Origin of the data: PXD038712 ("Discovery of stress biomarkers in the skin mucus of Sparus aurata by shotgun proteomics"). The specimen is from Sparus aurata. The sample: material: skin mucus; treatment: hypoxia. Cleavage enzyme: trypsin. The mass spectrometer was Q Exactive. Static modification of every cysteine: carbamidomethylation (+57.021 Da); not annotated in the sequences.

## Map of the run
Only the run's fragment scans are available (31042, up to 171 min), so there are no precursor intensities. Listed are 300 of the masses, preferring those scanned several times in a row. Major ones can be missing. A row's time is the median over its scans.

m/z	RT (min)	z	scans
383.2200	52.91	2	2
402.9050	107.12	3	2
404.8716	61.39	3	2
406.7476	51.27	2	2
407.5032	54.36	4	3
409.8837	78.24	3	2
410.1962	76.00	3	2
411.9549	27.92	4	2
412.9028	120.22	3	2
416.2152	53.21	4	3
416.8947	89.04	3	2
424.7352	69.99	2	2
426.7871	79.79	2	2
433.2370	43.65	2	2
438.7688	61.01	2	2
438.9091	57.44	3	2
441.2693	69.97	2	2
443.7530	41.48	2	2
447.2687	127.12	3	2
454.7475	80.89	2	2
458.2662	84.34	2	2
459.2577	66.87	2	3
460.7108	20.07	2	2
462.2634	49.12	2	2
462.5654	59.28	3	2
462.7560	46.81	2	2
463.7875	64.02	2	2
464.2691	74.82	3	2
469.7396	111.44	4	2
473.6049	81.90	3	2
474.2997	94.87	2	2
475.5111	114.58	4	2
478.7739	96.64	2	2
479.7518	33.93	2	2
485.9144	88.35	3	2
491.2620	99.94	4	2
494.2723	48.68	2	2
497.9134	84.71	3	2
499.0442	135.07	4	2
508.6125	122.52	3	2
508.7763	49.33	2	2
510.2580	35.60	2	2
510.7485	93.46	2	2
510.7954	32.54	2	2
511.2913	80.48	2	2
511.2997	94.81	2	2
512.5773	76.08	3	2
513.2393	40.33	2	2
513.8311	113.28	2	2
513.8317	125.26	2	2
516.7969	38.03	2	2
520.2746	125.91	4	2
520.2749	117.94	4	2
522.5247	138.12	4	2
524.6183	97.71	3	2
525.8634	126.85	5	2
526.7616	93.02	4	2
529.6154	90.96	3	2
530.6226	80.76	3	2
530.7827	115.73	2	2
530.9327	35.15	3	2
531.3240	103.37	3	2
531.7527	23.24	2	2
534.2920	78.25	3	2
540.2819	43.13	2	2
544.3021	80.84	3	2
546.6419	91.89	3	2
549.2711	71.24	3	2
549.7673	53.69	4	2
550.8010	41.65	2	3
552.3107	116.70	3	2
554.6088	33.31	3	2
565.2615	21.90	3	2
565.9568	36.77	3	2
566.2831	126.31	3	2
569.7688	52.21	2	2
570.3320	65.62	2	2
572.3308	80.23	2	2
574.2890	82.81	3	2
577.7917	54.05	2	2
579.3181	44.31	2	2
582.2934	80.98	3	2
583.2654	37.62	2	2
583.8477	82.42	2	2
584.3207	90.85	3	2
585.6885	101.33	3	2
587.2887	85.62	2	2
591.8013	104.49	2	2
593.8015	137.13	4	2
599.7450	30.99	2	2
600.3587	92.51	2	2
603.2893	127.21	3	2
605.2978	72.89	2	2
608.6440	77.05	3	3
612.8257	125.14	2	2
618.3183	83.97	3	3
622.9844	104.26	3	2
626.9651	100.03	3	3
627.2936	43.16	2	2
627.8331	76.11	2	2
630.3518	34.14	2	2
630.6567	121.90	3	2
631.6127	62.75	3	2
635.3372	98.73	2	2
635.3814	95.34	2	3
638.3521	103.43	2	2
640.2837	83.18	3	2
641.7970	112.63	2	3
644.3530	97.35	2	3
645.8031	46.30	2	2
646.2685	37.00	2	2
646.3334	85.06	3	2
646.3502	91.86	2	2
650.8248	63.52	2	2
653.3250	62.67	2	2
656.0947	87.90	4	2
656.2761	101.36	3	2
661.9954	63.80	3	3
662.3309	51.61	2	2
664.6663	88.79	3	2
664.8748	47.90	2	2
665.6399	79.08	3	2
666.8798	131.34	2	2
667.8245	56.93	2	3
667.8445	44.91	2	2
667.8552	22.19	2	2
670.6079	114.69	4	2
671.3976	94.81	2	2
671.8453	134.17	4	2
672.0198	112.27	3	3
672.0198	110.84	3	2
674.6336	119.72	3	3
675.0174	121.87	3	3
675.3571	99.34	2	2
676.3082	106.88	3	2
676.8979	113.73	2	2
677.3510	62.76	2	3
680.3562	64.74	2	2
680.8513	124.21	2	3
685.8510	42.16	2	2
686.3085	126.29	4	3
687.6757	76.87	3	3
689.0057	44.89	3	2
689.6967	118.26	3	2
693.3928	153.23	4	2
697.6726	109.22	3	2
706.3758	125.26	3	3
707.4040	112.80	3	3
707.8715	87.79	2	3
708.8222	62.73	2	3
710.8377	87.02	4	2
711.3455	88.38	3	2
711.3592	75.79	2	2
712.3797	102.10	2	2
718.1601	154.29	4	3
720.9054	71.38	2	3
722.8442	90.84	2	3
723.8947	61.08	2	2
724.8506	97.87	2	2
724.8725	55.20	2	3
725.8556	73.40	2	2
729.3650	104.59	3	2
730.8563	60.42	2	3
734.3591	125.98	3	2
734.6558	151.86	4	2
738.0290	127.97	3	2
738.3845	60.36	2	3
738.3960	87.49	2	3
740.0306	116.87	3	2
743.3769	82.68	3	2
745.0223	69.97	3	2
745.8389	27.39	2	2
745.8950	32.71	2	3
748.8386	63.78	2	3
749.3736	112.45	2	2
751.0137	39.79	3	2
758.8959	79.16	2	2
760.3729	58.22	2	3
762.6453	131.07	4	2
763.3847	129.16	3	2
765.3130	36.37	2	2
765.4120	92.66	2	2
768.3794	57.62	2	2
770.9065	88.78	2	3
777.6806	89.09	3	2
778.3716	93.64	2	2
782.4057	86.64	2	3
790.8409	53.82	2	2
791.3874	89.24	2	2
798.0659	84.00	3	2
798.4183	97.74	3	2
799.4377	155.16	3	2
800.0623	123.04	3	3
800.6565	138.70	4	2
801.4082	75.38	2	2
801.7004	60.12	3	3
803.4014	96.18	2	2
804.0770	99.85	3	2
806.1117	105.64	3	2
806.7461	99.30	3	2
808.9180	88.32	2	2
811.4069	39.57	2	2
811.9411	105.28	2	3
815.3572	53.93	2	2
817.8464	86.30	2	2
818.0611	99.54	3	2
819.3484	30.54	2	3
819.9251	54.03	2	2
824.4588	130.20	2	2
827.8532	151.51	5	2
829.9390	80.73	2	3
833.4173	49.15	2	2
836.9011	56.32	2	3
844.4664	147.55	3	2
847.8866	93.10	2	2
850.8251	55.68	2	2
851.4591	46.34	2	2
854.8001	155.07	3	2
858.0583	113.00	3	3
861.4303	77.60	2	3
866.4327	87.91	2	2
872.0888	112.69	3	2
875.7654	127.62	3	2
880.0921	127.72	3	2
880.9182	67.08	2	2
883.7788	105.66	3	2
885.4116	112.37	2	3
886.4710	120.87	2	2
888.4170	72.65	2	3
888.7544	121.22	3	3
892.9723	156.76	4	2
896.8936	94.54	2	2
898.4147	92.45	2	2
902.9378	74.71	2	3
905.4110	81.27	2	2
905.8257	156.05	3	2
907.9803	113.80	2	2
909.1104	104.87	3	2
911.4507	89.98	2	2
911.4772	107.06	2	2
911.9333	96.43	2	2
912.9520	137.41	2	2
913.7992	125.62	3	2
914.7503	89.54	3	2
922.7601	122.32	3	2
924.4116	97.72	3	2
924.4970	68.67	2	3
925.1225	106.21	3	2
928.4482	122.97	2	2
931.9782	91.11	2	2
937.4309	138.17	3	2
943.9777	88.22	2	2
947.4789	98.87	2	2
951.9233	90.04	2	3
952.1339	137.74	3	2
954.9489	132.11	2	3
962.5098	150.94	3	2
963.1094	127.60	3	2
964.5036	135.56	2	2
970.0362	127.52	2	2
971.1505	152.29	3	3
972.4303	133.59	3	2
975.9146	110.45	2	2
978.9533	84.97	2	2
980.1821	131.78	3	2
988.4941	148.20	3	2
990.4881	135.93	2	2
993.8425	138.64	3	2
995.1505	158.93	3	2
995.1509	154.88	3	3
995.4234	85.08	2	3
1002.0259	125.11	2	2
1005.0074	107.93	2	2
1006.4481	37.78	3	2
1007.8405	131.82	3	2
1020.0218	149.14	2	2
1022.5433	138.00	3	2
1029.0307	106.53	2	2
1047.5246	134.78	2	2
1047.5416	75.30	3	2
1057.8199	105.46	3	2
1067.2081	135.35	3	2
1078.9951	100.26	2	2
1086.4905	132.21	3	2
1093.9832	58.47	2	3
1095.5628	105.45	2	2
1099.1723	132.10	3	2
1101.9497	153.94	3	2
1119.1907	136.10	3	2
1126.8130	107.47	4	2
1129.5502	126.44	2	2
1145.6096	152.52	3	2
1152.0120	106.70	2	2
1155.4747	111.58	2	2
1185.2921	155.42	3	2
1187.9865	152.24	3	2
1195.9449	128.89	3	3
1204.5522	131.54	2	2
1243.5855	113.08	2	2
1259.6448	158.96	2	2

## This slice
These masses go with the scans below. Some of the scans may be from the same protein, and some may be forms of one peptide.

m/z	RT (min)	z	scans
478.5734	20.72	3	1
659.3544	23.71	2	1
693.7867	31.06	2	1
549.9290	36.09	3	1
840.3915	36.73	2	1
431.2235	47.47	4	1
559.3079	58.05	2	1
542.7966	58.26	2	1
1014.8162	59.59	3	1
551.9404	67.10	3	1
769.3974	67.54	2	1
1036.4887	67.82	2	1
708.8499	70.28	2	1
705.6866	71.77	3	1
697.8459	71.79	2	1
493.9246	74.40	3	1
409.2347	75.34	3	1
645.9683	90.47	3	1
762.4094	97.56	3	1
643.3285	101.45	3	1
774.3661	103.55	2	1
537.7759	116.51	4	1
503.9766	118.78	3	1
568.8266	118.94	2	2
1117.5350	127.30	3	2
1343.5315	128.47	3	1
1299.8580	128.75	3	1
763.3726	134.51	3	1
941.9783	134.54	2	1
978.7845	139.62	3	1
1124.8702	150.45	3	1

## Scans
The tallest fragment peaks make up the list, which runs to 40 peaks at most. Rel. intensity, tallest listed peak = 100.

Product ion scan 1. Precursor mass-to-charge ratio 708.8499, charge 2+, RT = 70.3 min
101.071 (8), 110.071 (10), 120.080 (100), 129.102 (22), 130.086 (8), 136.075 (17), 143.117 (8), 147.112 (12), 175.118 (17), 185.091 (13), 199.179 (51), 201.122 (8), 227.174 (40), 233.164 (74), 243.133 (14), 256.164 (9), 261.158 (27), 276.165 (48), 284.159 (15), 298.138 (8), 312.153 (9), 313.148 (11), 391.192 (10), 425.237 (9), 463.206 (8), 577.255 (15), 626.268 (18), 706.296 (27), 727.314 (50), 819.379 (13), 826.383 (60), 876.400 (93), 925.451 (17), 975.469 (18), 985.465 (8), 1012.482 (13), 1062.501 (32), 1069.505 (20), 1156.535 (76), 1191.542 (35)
Candidates: {"FLSGSVVTYQCR": "almost certain, 99%"}
Interpreted peaks: 101.071 immonium Q, 120.080 immonium F, 136.075 immonium Y, 175.118 y1, 201.122 LS internal, 233.164 a2, 261.158 b2, 463.206 y3, 626.268 y4, 727.314 y5, 826.383 y6, 925.451 y7, 1012.482 y8, 1069.505 y9, 1156.535 y10
Looks chimeric with: ILESVGIEADDTR (2+, m/z 709.36): 227.174 b2, 276.165 y2, 391.192 y3, 577.255 y5, 706.296 y6, 819.379 y7, 876.400 y8, 975.469 y9, 1062.501 y10, 1191.542 y11

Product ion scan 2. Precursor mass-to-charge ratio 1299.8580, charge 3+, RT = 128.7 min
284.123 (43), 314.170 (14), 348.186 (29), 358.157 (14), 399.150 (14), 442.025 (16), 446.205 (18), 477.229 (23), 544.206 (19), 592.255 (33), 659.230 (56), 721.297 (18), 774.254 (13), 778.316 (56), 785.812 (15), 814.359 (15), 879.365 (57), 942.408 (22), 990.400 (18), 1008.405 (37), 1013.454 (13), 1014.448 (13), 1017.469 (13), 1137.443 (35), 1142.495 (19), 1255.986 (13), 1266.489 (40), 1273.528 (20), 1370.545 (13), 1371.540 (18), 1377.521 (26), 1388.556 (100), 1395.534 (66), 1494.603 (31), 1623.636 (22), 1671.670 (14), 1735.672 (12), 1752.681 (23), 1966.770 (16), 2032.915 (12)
Candidates: {"(+42.01)-ADIDNKDQAEMDPADMEDVEEVEEEETGEDENSK": "highly likely, 95%"}
Interpreted peaks: 284.123 DPA internal, 314.170 a3, 348.186 y3, 358.157 VEE internal, 399.150 DPAD internal, 477.229 y4, 544.206 PADME internal, 592.255 y5, 659.230 PADMED internal, 721.297 y6, 778.316 y7, 814.359 b7, 879.365 y8, 942.408 b8, 990.400 y9-H2O, 1008.405 y9, 1013.454 b9, 1014.448 b9 iso1, 1137.443 y10, 1142.495 b10, 1266.489 y11, 1273.528 b11, 1370.545 b12-H2O, 1371.540 b12-NH3, 1377.521 y12-H2O, 1388.556 b12, 1395.534 y12, 1494.603 y13, 1623.636 y14, 1671.670 b15, 1735.672 y15-NH3, 1752.681 y15, 1966.770 y17

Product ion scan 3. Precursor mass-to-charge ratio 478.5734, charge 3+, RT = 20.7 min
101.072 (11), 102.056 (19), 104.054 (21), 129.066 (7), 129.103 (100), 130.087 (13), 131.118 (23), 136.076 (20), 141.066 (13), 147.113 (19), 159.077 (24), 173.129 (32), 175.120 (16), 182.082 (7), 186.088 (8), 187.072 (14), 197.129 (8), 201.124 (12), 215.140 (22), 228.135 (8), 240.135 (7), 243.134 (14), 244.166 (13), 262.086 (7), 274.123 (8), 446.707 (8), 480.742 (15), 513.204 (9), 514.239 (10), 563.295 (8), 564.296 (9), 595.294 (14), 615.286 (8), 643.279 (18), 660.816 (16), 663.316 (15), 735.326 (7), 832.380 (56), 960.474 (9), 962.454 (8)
Candidates: {"LCTVKPSTENER": "almost certain, 99%"}
Interpreted peaks: 102.056 immonium E, 175.120 y1, 274.123 b2, 480.742 y8++, 660.816 y11++, 735.326 y6, 832.380 y7, 960.474 y8

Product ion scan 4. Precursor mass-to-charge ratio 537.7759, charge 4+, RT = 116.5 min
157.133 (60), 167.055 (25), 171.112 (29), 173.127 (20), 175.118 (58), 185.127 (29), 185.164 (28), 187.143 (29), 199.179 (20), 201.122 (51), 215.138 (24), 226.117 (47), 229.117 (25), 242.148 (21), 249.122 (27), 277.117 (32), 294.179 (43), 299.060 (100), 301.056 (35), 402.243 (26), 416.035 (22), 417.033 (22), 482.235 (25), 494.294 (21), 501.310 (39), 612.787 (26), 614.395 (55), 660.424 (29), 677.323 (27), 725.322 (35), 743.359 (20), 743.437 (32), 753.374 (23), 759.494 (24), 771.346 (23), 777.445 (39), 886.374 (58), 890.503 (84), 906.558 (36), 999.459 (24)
Candidates: {"LDANYREHPQFPSVSLFK": "highly likely, 90%"}
Interpreted peaks: 201.122 a2, 229.117 b2, 294.179 y2, 494.294 y4, 612.787 b10++, 777.445 y7, 999.459 b8

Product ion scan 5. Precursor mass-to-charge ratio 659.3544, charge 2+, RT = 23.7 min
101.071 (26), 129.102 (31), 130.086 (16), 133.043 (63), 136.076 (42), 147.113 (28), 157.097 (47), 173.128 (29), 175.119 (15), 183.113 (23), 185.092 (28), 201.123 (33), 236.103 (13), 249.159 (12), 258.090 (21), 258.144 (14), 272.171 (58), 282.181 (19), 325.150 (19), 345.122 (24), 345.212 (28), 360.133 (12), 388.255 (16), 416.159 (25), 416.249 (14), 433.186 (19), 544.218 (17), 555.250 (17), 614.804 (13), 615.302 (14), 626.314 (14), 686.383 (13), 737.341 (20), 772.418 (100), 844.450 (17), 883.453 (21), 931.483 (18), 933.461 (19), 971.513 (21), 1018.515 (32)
Candidates: {"VTVSSSAAAQAPTK": "almost certain, 99%"}
Interpreted peaks: 101.071 immonium Q, 129.102 y1-H2O, 130.086 y1-NH3, 147.113 y1, 173.128 a2, 183.113 b2-H2O, 201.123 b2, 282.181 b3-H2O, 345.212 y3, 416.249 y4, 686.383 y7, 844.450 y9, 931.483 y10, 1018.515 y11
Looks chimeric with: SPCAQPTGELQK (2+, m/z 658.32): 185.092 b2, 345.122 b3, 388.255 y3, 416.159 b4, 544.218 b5, 772.418 y7, 971.513 y9

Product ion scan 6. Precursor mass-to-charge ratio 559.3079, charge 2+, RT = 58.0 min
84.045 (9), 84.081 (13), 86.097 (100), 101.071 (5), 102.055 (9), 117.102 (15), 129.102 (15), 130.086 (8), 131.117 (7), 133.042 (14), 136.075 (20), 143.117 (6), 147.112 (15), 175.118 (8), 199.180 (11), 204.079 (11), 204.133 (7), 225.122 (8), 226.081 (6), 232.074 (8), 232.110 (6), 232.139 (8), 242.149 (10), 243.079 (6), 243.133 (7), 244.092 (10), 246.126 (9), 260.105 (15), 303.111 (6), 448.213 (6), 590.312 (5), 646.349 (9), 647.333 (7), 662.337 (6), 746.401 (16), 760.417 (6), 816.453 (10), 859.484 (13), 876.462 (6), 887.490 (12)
Candidates: {"LQTISDALEK": "highly likely, 90%"}
Interpreted peaks: 84.045 immonium E-H2O, 84.081 immonium K-NH3, 86.097 immonium L/I, 101.071 immonium Q, 102.055 immonium E, 129.102 y1-H2O, 130.086 y1-NH3, 147.112 y1, 225.122 b2-NH3, 242.149 b2, 662.337 y6, 876.462 y8

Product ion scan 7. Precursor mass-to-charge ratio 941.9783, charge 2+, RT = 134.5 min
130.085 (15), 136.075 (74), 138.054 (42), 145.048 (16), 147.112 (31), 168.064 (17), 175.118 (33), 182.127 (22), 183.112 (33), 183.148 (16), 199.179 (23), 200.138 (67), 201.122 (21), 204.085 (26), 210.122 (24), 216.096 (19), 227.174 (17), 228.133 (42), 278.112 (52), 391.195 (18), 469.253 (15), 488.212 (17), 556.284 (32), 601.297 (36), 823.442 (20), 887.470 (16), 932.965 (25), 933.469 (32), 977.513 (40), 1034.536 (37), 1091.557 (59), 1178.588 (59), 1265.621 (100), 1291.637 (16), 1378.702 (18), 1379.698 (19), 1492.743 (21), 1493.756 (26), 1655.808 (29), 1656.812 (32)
Candidates: {"QVYNLSSGGPGPGLSFFR": "almost certain, 99%"}
Interpreted peaks: 136.075 immonium Y, 175.118 y1, 183.112 LS-H2O internal, 200.138 a2, 201.122 LS internal, 210.122 b2-H2O, 228.133 b2, 278.112 YN internal, 391.195 b3, 469.253 y3, 488.212 b4-NH3, 556.284 y4, 601.297 b5-NH3, 823.442 y7, 932.965 precursor-H2O++, 933.469 precursor-H2O++ iso1, 977.513 y9, 1034.536 y10, 1091.557 y11, 1178.588 y12, 1265.621 y13, 1378.702 y14, 1379.698 y14 iso1, 1492.743 y15, 1493.756 y15 iso1, 1655.808 y16, 1656.812 y16 iso1

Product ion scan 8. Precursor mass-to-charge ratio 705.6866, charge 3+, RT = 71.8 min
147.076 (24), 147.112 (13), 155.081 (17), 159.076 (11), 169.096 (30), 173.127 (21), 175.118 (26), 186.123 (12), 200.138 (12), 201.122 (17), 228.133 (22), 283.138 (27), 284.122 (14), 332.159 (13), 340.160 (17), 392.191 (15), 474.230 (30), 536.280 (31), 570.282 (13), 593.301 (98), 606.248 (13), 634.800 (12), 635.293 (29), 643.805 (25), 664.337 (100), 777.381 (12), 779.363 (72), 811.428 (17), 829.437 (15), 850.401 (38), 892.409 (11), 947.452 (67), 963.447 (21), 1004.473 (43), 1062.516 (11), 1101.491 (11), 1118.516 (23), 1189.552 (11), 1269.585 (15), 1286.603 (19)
Candidates: {"LSTGATGLGAPANGPADAGPYTR": "almost certain, 99%"}
Interpreted peaks: 155.081 GP internal, 159.076 TG internal, 169.096 AP internal, 173.127 a2, 175.118 y1, 201.122 b2, 228.133 GLG internal, 283.138 PAN internal, 284.122 PAD internal, 340.160 PANG internal, 474.230 y9++, 536.280 y4, 570.282 b7-H2O, 593.301 y5, 634.800 y13-H2O++, 635.293 y13-NH3++, 643.805 y13++, 664.337 y6, 779.363 y7, 811.428 b10-H2O, 829.437 b10, 850.401 y8, 947.452 y9, 1004.473 y10, 1101.491 y11-NH3, 1118.516 y11, 1189.552 y12, 1269.585 y13-NH3, 1286.603 y13

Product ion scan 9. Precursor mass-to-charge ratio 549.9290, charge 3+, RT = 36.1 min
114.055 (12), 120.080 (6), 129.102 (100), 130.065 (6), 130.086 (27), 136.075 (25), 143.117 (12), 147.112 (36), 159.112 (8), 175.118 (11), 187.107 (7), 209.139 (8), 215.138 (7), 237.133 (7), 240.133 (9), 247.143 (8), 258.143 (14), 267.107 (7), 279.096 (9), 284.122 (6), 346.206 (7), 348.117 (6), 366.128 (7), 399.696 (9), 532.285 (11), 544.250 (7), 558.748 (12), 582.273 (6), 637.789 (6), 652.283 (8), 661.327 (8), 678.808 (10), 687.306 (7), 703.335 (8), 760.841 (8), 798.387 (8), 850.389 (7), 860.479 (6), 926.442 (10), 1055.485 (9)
Candidates: {"KYDSVEGAHEWAQK": "almost certain, 99%"}
Interpreted peaks: 129.102 y1-H2O, 130.086 y1-NH3, 136.075 immonium Y, 147.112 y1, 159.112 SV-CO internal, 187.107 SV internal, 258.143 y2-NH3, 267.107 HE internal, 279.096 YD internal, 346.206 y3, 348.117 YDS-H2O internal, 366.128 YDS internal, 399.696 y6++, 532.285 y4, 544.250 precursor-NH3+++, 558.748 b10++, 661.327 y5, 678.808 y12++, 687.306 b12++, 798.387 y6, 850.389 b8, 926.442 y8, 1055.485 y9

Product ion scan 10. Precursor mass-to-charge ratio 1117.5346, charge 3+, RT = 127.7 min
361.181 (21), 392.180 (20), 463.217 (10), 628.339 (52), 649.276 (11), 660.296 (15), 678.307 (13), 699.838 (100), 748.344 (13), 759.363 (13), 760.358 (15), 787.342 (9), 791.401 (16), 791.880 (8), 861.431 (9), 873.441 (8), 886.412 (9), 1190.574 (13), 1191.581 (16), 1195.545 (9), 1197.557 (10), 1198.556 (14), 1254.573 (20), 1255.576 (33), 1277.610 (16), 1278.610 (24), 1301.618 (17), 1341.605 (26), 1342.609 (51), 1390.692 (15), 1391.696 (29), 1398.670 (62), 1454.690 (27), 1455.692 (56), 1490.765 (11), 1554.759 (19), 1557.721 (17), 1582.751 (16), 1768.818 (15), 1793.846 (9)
Candidates: {"ATGDELEAVAEKIDDPNPSPPEDVIVNSEDGK": "highly likely, 90%"}
Interpreted peaks: 649.276 y6, 699.838 y13++, 748.344 y7, 787.342 b8, 791.880 y15++, 861.431 y8, 886.412 b9, 1197.557 y22++, 1301.618 y12, 1398.670 y13, 1557.721 b15, 1582.751 y15, 1768.818 b17, 1793.846 y17
Looks chimeric with: DLYANTVLSGGTTM(+15.99)YPGIADR (2+, m/z 1116.04): 361.181 y3, 392.180 b3, 463.217 b4, 628.339 y6, 678.307 b6, 791.401 y7, 1254.573 y12, 1341.605 y13, 1454.690 y14

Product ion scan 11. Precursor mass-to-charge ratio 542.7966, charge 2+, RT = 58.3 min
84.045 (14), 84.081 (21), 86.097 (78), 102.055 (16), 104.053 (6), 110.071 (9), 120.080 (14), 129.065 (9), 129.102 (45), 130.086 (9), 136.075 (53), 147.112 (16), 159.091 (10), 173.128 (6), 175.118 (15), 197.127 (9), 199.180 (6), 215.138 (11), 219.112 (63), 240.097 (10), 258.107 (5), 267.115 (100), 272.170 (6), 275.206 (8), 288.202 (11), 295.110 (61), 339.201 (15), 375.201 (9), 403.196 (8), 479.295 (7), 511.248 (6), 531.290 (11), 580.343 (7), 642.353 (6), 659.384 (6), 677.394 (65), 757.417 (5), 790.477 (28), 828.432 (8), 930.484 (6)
Candidates: {"YMLPTGFKK": "almost certain, 99%"}
Interpreted peaks: 84.081 immonium K-NH3, 86.097 immonium L/I, 104.053 immonium M, 120.080 immonium F, 129.102 y1-H2O, 130.086 y1-NH3, 136.075 immonium Y, 147.112 y1, 267.115 a2, 275.206 y2, 295.110 b2, 339.201 y6++, 403.196 PTGF internal, 479.295 y4, 531.290 PTGFK internal, 580.343 y5, 659.384 y6-H2O, 677.394 y6, 790.477 y7

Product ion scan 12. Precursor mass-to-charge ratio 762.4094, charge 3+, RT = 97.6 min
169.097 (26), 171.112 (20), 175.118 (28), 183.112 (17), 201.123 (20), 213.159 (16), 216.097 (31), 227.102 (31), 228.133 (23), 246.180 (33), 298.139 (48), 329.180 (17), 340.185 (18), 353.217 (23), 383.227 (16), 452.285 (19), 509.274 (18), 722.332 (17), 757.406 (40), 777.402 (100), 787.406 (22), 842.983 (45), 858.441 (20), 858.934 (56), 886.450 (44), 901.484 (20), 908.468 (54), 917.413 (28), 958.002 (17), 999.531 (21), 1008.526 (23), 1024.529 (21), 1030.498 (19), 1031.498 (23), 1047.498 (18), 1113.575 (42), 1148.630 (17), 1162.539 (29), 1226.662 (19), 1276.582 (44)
Candidates: {"GLVTVVYPAGVPDSQLETQRR": "highly likely, 90%"}
Interpreted peaks: 171.112 b2, 175.118 y1, 228.133 AGV internal, 329.180 SQL internal, 353.217 b4-H2O, 452.285 b5-H2O, 509.274 y8++, 777.402 y14++, 858.934 y15++, 908.468 y16++, 958.002 y17++, 999.531 y8-H2O, 1008.526 y18++

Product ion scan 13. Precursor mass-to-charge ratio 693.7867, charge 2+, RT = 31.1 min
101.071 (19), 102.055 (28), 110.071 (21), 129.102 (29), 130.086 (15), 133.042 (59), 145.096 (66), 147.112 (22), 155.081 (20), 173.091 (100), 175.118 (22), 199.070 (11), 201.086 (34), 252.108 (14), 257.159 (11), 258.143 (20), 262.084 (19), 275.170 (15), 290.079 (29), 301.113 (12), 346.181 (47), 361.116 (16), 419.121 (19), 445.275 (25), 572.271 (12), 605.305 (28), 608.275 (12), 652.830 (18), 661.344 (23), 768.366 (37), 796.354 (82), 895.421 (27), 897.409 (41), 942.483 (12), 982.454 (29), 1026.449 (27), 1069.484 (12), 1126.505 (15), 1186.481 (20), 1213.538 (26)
Candidates: {"AECEEYCGLQK": "almost certain, 99%"}
Interpreted peaks: 101.071 immonium Q, 102.055 immonium E, 129.102 y1-H2O, 130.086 y1-NH3, 133.042 immonium C(cam), 147.112 y1, 173.091 a2, 201.086 b2, 257.159 y2-H2O, 258.143 y2-NH3, 275.170 y2, 361.116 b3, 419.121 ECE internal, 445.275 y4, 605.305 y5, 768.366 y6, 897.409 y7, 1026.449 y8, 1186.481 y9
Looks chimeric with: TASGSSVTSFDGNR (2+, m/z 693.32): 175.118 y1, 346.181 y3, 608.275 y5, 796.354 y7, 895.421 y8, 982.454 y9, 1069.484 y10, 1126.505 y11, 1213.538 y12

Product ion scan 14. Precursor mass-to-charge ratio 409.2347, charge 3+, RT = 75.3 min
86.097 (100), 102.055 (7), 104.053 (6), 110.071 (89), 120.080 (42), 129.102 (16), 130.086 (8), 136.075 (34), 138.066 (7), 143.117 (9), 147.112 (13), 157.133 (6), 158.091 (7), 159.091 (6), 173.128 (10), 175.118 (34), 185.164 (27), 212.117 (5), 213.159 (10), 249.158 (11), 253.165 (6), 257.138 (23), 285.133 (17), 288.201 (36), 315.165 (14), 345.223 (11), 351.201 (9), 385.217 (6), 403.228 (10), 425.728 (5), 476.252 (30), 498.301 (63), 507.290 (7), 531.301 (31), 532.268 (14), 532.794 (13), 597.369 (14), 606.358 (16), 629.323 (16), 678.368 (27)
Candidates: {"IRLDVPEDLR": "almost certain, 99%"}
Interpreted peaks: 86.097 immonium L/I, 102.055 immonium E, 158.091 y1-NH3, 175.118 y1, 253.165 b2-NH3, 288.201 y2, 315.165 y5++, 385.217 y3-H2O, 403.228 y3, 498.301 b4, 532.268 y4, 597.369 b5, 629.323 y5

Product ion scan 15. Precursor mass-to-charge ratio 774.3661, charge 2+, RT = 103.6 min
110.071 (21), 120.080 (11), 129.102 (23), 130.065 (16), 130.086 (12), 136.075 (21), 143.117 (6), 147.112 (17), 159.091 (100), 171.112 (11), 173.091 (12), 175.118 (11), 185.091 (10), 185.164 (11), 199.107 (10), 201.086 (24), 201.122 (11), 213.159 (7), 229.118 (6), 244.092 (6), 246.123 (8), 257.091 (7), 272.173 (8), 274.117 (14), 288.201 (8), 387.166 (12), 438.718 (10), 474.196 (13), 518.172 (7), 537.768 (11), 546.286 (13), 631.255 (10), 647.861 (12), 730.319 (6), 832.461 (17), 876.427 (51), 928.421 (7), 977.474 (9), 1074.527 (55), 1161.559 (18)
Candidates: {"AEWSPTPMCELVK": "almost certain, 99%"}
Interpreted peaks: 129.102 y1-H2O, 130.086 y1-NH3, 147.112 y1, 159.091 immonium W, 171.112 PT-CO internal, 173.091 a2, 185.091 SP internal, 185.164 LV-CO internal, 199.107 PT internal, 201.086 b2, 213.159 LV internal, 246.123 WS-CO internal, 274.117 WS internal, 387.166 b3, 438.718 y7++, 474.196 b4, 518.172 PMCE internal, 537.768 y9++, 631.255 PMCEL internal, 730.319 PMCELV internal, 876.427 y7, 977.474 y8, 1074.527 y9, 1161.559 y10

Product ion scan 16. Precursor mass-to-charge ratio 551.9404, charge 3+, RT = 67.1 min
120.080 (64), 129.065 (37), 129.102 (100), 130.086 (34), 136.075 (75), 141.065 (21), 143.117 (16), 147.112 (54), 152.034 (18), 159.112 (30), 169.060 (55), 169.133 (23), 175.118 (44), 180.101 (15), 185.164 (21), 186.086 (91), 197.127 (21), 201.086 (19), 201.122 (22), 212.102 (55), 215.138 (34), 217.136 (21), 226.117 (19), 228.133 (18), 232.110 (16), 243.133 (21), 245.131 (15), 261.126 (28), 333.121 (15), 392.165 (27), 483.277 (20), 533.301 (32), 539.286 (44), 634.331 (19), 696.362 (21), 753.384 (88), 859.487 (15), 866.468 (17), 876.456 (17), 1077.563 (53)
Candidates: {"GQM(+15.99)LMPNIGYGSNKK": "highly likely, 90%", "GQMLM(+15.99)PNIGYGSNKK": "less likely, 5%"}
Interpreted peaks for the leading candidate: 129.102 y1-H2O, 130.086 y1-NH3, 136.075 immonium Y, 147.112 y1, 169.060 b2-NH3, 186.086 b2, 212.102 PN internal, 217.136 LM-CO internal, 228.133 NI internal, 245.131 LM internal, 261.126 M(+15.99)L internal, 333.121 b3, 392.165 M(+15.99)LM internal, 533.301 y5, 539.286 y10++, 696.362 y6, 753.384 y7, 866.468 y8, 1077.563 y10

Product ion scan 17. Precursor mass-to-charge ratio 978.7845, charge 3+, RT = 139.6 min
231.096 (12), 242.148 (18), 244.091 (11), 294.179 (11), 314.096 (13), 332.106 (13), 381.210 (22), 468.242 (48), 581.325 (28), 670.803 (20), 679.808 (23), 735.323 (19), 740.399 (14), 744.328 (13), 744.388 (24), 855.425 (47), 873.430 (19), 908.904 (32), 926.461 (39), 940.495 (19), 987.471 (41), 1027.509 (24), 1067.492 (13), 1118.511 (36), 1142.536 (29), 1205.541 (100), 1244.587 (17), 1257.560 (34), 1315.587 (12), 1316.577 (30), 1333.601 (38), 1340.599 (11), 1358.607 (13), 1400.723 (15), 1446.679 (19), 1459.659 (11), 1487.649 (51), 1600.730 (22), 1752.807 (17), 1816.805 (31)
Candidates: not identified

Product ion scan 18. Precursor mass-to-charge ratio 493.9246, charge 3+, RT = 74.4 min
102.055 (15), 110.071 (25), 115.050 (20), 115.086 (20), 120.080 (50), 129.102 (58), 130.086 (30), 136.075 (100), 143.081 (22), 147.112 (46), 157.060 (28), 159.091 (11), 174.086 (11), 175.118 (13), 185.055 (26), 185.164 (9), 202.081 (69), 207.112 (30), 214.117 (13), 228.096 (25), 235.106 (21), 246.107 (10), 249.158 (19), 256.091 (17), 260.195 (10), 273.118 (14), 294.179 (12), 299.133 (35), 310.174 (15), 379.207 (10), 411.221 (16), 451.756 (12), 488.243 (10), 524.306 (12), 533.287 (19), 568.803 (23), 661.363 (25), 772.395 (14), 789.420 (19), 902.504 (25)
Candidates: {"SNAAAYLQHLTYK": "almost certain, 99%"}
Interpreted peaks: 110.071 immonium H, 115.086 AA-CO internal, 129.102 y1-H2O, 130.086 y1-NH3, 136.075 immonium Y, 143.081 AA internal, 147.112 y1, 174.086 a2, 185.055 b2-NH3, 202.081 b2, 207.112 AY-CO internal, 214.117 AAA internal, 235.106 AY internal, 256.091 b3-NH3, 273.118 b3, 310.174 y2, 379.207 LQH internal, 411.221 y3, 451.756 y7++, 488.243 precursor-NH3+++, 524.306 y4, 533.287 y8++, 568.803 y9++, 661.363 y5, 772.395 y6-NH3, 789.420 y6, 902.504 y7

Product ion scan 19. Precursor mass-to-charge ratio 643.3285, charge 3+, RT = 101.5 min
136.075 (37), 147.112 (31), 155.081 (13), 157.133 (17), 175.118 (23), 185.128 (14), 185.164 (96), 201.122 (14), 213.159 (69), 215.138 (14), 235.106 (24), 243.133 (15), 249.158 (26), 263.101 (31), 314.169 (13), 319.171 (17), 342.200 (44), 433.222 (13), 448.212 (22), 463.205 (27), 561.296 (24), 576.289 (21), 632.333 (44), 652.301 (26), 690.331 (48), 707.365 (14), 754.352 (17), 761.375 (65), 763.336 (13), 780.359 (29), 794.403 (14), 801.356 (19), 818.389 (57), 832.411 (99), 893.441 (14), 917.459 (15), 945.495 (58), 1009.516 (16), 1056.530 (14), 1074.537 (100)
Candidates: {"NPTVLEASAGAVQNLCAGR": "highly likely, 90%"}
Interpreted peaks: 175.118 y1, 463.205 y4, 576.289 y5, 690.331 y6, 707.365 b7-H2O, 794.403 b8-H2O, 801.356 y7-NH3, 818.389 y7, 917.459 y8
Looks chimeric with: LVELAEALESGR (2+, m/z 643.85): 213.159 b2, 319.171 y3, 342.200 b3, 448.212 y4, 561.296 y5, 632.333 y6, 761.375 y7, 832.411 y8, 945.495 y9, 1074.537 y10

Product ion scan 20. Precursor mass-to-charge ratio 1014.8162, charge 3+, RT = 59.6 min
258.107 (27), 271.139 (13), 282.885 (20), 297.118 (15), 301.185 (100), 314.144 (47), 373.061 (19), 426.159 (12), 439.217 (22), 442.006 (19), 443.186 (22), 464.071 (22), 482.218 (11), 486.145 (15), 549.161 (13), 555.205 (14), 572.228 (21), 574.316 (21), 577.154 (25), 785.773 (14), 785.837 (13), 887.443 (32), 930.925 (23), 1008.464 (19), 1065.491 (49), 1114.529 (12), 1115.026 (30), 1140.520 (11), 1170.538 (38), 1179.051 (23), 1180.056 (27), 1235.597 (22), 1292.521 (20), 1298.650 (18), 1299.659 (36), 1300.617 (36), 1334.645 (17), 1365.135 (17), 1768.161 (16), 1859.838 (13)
Candidates: {"NAQEELQVNGVSTEEDGPEKPTDATTPGK isolated at M+1": "highly likely, 90%"}
Interpreted peaks: 258.107 QE internal, 271.139 VNG internal, 297.118 b3-NH3, 301.185 y3, 314.144 b3, 426.159 b4-NH3, 443.186 b4, 555.205 b5-NH3, 572.228 b5, 574.316 y6, 887.443 y9, 1008.464 y20++, 1065.491 y21++, 1115.026 y22++, 1170.538 y23-NH3++, 1179.051 y23++, 1235.597 y24++, 1298.650 y13, 1299.659 y13 iso1, 1859.838 y18

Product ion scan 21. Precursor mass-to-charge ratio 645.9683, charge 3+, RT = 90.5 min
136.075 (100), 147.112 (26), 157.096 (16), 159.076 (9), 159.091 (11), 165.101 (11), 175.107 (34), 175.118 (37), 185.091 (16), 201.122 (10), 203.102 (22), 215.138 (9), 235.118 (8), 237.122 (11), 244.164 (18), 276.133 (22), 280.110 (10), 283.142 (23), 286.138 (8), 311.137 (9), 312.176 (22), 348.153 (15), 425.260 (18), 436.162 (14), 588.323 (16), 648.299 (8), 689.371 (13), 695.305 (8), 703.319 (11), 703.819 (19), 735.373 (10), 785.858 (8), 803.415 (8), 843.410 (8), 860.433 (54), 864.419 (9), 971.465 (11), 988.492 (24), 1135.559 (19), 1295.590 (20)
Candidates: {"TTYFQCFQGNTYLHR": "almost certain, 99%"}
Interpreted peaks: 136.075 immonium Y, 175.107 a2, 175.118 y1, 185.091 b2-H2O, 203.102 b2, 276.133 FQ internal, 283.142 YF-CO internal, 311.137 YF internal, 312.176 y2, 348.153 b3-H2O, 425.260 y3, 436.162 FQC internal, 588.323 y4, 648.299 y10++, 689.371 y5, 703.319 y11-H2O++, 703.819 y11-NH3++, 785.858 y12++, 803.415 y6, 843.410 y7-NH3, 860.433 y7, 971.465 y8-NH3, 988.492 y8, 1135.559 y9, 1295.590 y10

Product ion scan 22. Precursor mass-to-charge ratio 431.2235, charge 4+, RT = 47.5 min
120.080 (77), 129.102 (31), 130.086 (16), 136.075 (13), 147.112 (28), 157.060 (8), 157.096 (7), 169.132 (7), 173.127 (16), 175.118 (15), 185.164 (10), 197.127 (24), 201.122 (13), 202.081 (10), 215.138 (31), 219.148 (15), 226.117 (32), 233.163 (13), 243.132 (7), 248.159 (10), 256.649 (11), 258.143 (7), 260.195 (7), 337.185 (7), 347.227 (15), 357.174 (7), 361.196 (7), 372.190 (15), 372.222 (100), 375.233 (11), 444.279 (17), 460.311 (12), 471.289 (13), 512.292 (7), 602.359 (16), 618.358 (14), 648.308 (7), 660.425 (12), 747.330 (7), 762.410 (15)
Candidates: {"LSPGAAHSFQDVHVTR": "highly likely, 90%"}
Interpreted peaks: 120.080 immonium F, 173.127 a2, 175.118 y1, 201.122 b2, 226.117 PGA internal, 256.649 y4++, 337.185 b4-H2O, 375.233 y3, 512.292 y4

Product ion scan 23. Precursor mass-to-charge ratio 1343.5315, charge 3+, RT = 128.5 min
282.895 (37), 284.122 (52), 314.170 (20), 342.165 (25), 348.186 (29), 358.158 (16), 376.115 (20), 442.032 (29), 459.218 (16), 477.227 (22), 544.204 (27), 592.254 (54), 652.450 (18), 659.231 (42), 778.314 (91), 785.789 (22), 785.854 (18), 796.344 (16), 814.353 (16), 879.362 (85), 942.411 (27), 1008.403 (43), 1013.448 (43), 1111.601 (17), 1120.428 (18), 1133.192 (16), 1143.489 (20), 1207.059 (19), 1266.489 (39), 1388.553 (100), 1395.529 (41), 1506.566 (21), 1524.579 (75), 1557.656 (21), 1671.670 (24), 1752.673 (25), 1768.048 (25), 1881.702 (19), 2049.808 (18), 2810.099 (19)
Compared with scan 2, this peptide measures about 131.02 Da heavier. The peaks in common include that scan's y4, y5, y7, y8, y9, y11, y12 and y15.
Candidates: {"(+42.01)-MADIDNKDQAEMDPADMEDVEEVEEEETGEDENSK": "about even, 55%", "MADIDNK(+42.01)DQAEMDPADMEDVEEVEEEETGEDENSK": "less likely, 35%"}
Interpreted peaks for the leading candidate: 284.122 DPA internal, 348.186 y3, 358.158 VEE internal, 376.115 EMD internal, 459.218 y4-H2O, 477.227 y4, 544.204 PADME internal, 592.254 y5, 659.231 PADMED internal, 778.314 y7, 879.362 y8, 1008.403 y9, 1120.428 y10-NH3, 1266.489 y11, 1395.529 y12, 1752.673 y15

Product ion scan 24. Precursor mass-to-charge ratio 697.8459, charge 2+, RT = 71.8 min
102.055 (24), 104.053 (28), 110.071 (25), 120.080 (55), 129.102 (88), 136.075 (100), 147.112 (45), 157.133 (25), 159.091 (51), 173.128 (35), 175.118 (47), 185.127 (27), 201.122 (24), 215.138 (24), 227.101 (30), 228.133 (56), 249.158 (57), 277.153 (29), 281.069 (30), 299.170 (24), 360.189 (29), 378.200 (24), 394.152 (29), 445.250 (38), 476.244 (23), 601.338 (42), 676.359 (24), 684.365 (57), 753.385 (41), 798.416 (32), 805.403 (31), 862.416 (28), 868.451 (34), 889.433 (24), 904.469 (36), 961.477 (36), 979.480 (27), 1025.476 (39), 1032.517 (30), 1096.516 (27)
Candidates: {"GGIAAYNM(+15.99)GVGNVR": "almost certain, 99%"}
Interpreted peaks: 104.053 immonium M, 136.075 immonium Y, 175.118 y1, 228.133 b3, 299.170 b4, 445.250 y4, 601.338 y6, 798.416 y8-CH4SO, 862.416 y8, 961.477 y9-CH4SO, 1025.476 y9, 1032.517 y10-CH4SO, 1096.516 y10

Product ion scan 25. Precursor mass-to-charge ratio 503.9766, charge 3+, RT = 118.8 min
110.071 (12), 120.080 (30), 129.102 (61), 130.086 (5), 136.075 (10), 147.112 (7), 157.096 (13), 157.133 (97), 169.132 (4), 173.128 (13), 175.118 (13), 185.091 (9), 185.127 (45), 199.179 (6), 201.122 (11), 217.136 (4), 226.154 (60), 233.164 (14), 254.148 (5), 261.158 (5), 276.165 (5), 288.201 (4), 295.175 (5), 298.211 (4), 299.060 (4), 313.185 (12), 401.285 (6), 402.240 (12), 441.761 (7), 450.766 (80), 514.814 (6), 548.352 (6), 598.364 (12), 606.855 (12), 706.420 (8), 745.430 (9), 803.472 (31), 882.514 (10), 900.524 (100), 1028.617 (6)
Candidates: {"ALLSPKPPGTFLLR": "almost certain, 99%"}
Interpreted peaks: 120.080 immonium F, 157.096 SP-CO internal, 157.133 a2, 173.128 LS-CO internal, 175.118 y1, 185.091 SP internal, 185.127 b2, 201.122 LS internal, 226.154 PK internal, 233.164 FL-CO internal, 261.158 FL internal, 288.201 y2, 295.175 SPK-H2O internal, 298.211 b3, 313.185 SPK internal, 401.285 y3, 402.240 y7++, 441.761 y8-H2O++, 450.766 y8++, 514.814 y9++, 548.352 y4, 606.855 y11++, 706.420 y6, 803.472 y7, 882.514 y8-H2O, 900.524 y8, 1028.617 y9

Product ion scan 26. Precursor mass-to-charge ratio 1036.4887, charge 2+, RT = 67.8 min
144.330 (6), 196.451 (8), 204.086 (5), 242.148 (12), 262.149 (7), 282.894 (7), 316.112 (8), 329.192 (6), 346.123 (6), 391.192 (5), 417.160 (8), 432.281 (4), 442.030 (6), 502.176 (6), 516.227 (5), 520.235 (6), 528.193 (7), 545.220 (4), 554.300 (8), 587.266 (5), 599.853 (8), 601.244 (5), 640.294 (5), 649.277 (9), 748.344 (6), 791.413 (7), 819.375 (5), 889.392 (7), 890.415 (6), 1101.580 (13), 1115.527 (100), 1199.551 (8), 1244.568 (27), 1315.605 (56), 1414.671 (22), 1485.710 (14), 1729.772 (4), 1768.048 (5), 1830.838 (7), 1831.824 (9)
Candidates: {"LQTDEAVAEPQAAVEEESR": "almost certain, 99%"}
Interpreted peaks: 242.148 b2, 262.149 y2, 316.112 DEA internal, 346.123 TDE internal, 391.192 y3, 417.160 TDEA internal, 520.235 y4, 587.266 b5, 640.294 b6-H2O, 649.277 y5, 748.344 y6, 819.375 y7, 890.415 y8, 1115.527 y10, 1244.568 y11, 1315.605 y12, 1414.671 y13, 1485.710 y14, 1729.772 y16, 1830.838 y17

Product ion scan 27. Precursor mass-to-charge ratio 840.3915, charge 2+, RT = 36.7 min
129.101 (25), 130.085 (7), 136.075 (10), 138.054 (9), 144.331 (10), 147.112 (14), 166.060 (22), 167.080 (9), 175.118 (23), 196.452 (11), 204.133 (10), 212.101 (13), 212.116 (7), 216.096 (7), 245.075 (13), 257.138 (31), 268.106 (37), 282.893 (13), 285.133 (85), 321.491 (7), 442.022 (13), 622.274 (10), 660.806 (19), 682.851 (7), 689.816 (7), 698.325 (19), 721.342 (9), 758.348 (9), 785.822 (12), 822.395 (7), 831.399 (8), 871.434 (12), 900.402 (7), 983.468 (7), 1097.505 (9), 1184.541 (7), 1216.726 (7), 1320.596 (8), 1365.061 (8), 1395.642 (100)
Candidates: {"FHPNSNYVVTGSSDR": "almost certain, 99%"}
Interpreted peaks: 136.075 immonium Y, 175.118 y1, 212.101 PN internal, 257.138 a2, 285.133 b2, 622.274 y6, 689.816 y13-NH3++, 698.325 y13++, 721.342 y7, 758.348 y14-NH3++, 983.468 y9, 1097.505 y10, 1184.541 y11, 1395.642 y13

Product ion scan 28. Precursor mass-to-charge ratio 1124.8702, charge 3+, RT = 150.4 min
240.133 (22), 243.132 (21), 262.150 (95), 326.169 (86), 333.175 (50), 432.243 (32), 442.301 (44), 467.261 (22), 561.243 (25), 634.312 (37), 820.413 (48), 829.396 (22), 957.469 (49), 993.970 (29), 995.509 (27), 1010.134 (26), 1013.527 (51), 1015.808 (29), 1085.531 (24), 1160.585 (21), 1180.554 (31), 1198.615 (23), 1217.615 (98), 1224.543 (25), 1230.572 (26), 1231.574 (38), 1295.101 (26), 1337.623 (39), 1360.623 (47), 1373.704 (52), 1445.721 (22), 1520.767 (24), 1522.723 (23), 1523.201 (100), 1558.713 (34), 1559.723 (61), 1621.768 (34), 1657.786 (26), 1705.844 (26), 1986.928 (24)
Candidates: {"MTEMQTEGQSTSELIGQFGVGFYSAFLVADK isolated at M+1": "highly likely, 90%"}
Interpreted peaks: 333.175 y3, 432.243 y4, 995.509 y9-H2O, 1013.527 y9, 1160.585 y10, 1217.615 y11, 1373.704 y13, 1520.767 y14, 1705.844 y16

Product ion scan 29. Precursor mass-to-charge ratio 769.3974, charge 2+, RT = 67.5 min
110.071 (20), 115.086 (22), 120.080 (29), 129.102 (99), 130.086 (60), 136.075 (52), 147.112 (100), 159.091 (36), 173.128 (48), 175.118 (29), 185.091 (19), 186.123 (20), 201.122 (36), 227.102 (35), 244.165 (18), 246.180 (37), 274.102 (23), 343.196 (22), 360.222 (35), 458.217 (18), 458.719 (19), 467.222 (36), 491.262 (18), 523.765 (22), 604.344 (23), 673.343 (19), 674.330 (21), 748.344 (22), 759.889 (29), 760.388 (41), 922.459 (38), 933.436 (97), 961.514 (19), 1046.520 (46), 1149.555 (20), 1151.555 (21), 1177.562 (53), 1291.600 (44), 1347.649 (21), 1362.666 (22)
Candidates: unidentified

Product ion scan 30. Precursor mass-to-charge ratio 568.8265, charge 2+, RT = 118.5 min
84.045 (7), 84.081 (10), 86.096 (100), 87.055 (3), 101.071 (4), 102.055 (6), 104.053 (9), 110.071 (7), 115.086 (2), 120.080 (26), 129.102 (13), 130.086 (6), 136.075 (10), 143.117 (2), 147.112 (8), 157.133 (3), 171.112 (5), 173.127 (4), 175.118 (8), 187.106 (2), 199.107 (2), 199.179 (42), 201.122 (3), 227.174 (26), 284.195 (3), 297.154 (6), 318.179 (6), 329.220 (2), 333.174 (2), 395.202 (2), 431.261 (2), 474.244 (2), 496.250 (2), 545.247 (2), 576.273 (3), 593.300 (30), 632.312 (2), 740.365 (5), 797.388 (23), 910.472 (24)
Candidates: {"LLLGFPTYGR": "almost certain, 99%"}
Interpreted peaks: 86.096 immonium L/I, 120.080 immonium F, 136.075 immonium Y, 143.117 LG-CO internal, 171.112 LG internal, 175.118 y1, 199.107 PT internal, 199.179 a2, 227.174 b2, 284.195 LLG internal, 297.154 y5++, 318.179 LGF internal, 395.202 y3, 431.261 LLGF internal, 496.250 y4, 576.273 y5-NH3, 593.300 y5, 740.365 y6, 797.388 y7, 910.472 y8

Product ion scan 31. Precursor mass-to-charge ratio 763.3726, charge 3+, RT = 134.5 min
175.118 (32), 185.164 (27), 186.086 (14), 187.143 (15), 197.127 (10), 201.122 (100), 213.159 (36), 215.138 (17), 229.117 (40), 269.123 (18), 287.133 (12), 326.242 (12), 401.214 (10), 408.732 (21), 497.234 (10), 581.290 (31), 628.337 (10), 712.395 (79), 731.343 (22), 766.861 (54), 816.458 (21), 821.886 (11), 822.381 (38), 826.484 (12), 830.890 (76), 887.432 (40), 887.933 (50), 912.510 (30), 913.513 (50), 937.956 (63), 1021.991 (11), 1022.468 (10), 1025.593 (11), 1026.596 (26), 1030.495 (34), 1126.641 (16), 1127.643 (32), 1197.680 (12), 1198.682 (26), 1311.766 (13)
Candidates: {"DLGQTIQAANDTEDLRWWR": "almost certain, 99%"}
Interpreted peaks: 175.118 y1, 186.086 GQ internal, 187.143 TI-CO internal, 197.127 TI-H2O internal, 201.122 a2, 215.138 TI internal, 229.117 b2, 269.123 GQT-H2O internal, 287.133 GQT internal, 408.732 y5++, 497.234 b5-H2O, 581.290 y8++, 731.343 y11++, 766.861 y12++, 816.458 y5, 821.886 y13-H2O++, 822.381 y13-NH3++, 830.890 y13++, 887.432 y14++, 887.933 y14++ iso1, 937.956 y15++, 1021.991 y17-NH3++, 1030.495 y17++
Looks chimeric with: VLLATLSIPITPER (2+, m/z 761.96): 213.159 b2, 326.242 b3, 401.214 y3, 712.395 y6, 912.510 y8, 1025.593 y9, 1126.641 y10, 1197.680 y11

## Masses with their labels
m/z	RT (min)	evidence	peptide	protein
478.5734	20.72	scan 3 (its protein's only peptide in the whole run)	LCTVKPSTENER	ACAP1 (rests on one peptide)
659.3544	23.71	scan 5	VTVSSSAAAQAPTK	TAF5
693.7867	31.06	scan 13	AECEEYCGLQK	Protein AMBP (A0A671WGZ9)
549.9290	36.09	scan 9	KYDSVEGAHEWAQK	cpdp
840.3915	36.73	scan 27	FHPNSNYVVTGSSDR	TAF5
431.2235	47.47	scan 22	LSPGAAHSFQDVHVTR	UQCRC2
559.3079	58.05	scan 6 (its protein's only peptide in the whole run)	LQTISDALEK	GLB1 (rests on one peptide)
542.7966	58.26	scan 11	YMLPTGFKK	rpl32
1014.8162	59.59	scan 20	NAQEELQVNGVSTEEDGPEKPTDATTPGK isolated at M+1	Ribosomal RNA processing protein 1 homolog B-like (A0A671XTA2)
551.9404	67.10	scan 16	GQM(+15.99)LMPNIGYGSNKK (site uncertain)	rpl32
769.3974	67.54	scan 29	unassigned	-
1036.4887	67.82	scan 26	LQTDEAVAEPQAAVEEESR	Ribosomal RNA processing protein 1 homolog B-like (A0A671XTA2)
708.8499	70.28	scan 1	FLSGSVVTYQCR	Sushi domain-containing protein (A0A671VW49)
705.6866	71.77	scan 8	LSTGATGLGAPANGPADAGPYTR	chitinase (A0A671V8G3)
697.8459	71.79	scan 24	GGIAAYNM(+15.99)GVGNVR	Lysozyme g (A0A671VMJ2)
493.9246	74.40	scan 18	SNAAAYLQHLTYK	CTNND1
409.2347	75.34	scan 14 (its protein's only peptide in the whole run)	IRLDVPEDLR	FMR1 (rests on one peptide)
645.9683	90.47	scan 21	TTYFQCFQGNTYLHR	chitinase (A0A671V8G3)
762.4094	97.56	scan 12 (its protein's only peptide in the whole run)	GLVTVVYPAGVPDSQLETQRR	UFSP2 (rests on one peptide)
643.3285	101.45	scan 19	NPTVLEASAGAVQNLCAGR	CTNND1
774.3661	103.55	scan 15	AEWSPTPMCELVK	Sushi domain-containing protein (A0A671VW49)
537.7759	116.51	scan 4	LDANYREHPQFPSVSLFK	mpx
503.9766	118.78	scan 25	ALLSPKPPGTFLLR	STAT3
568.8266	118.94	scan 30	LLLGFPTYGR	chitinase (A0A671V8G3)
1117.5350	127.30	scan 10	ATGDELEAVAEKIDDPNPSPPEDVIVNSEDGK	ptges3b
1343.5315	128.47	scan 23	(+42.01)-MADIDNKDQAEMDPADMEDVEEVEEEETGEDENSK (site uncertain)	NAP1L1
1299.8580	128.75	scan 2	(+42.01)-ADIDNKDQAEMDPADMEDVEEVEEEETGEDENSK	NAP1L1
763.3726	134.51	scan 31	DLGQTIQAANDTEDLRWWR	PACSIN3
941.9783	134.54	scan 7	QVYNLSSGGPGPGLSFFR	DGKA
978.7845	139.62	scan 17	unassigned	-
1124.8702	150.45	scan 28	MTEMQTEGQSTSELIGQFGVGFYSAFLVADK isolated at M+1	HSP90B1

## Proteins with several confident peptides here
- Scans 1 and 15: 2 peptides of Sushi domain-containing protein (A0A671VW49). These scans cover residues 258-270 and 591-602 of its 1028 residues.
- Scans 2 and 23: 2 peptides of Nucleosome assembly protein 1-like 1 (NAP1L1, A0A671YLZ0). These scans cover residues 1-35 of its 398 residues.
- Scans 5 and 27: 2 peptides of Transcription initiation factor TFIID subunit 5 (TAF5, A0A671UDV0). These scans cover residues 127-140 and 594-608 of its 758 residues.
- Scans 8, 21 and 30: 3 peptides of chitinase (LOC115583589, A0A671V8G3). These scans cover residues 259-268, 272-294 and 422-436 of its 453 residues.
- Scans 11 and 16: 2 peptides of 60S ribosomal protein L32 (rpl32, A0A671Y5Y9). These scans cover residues 51-65 and 68-76 of its 135 residues.
- Scans 18 and 19: 2 peptides of Catenin delta 1 (CTNND1, A0A671YXH2). These scans cover residues 360-372 and 653-671 of its 917 residues.
- Scans 20 and 26: 2 peptides of Ribosomal RNA processing protein 1 homolog B-like (LOC115588430, A0A671XTA2). These scans cover residues 537-555 and 578-606 of its 941 residues.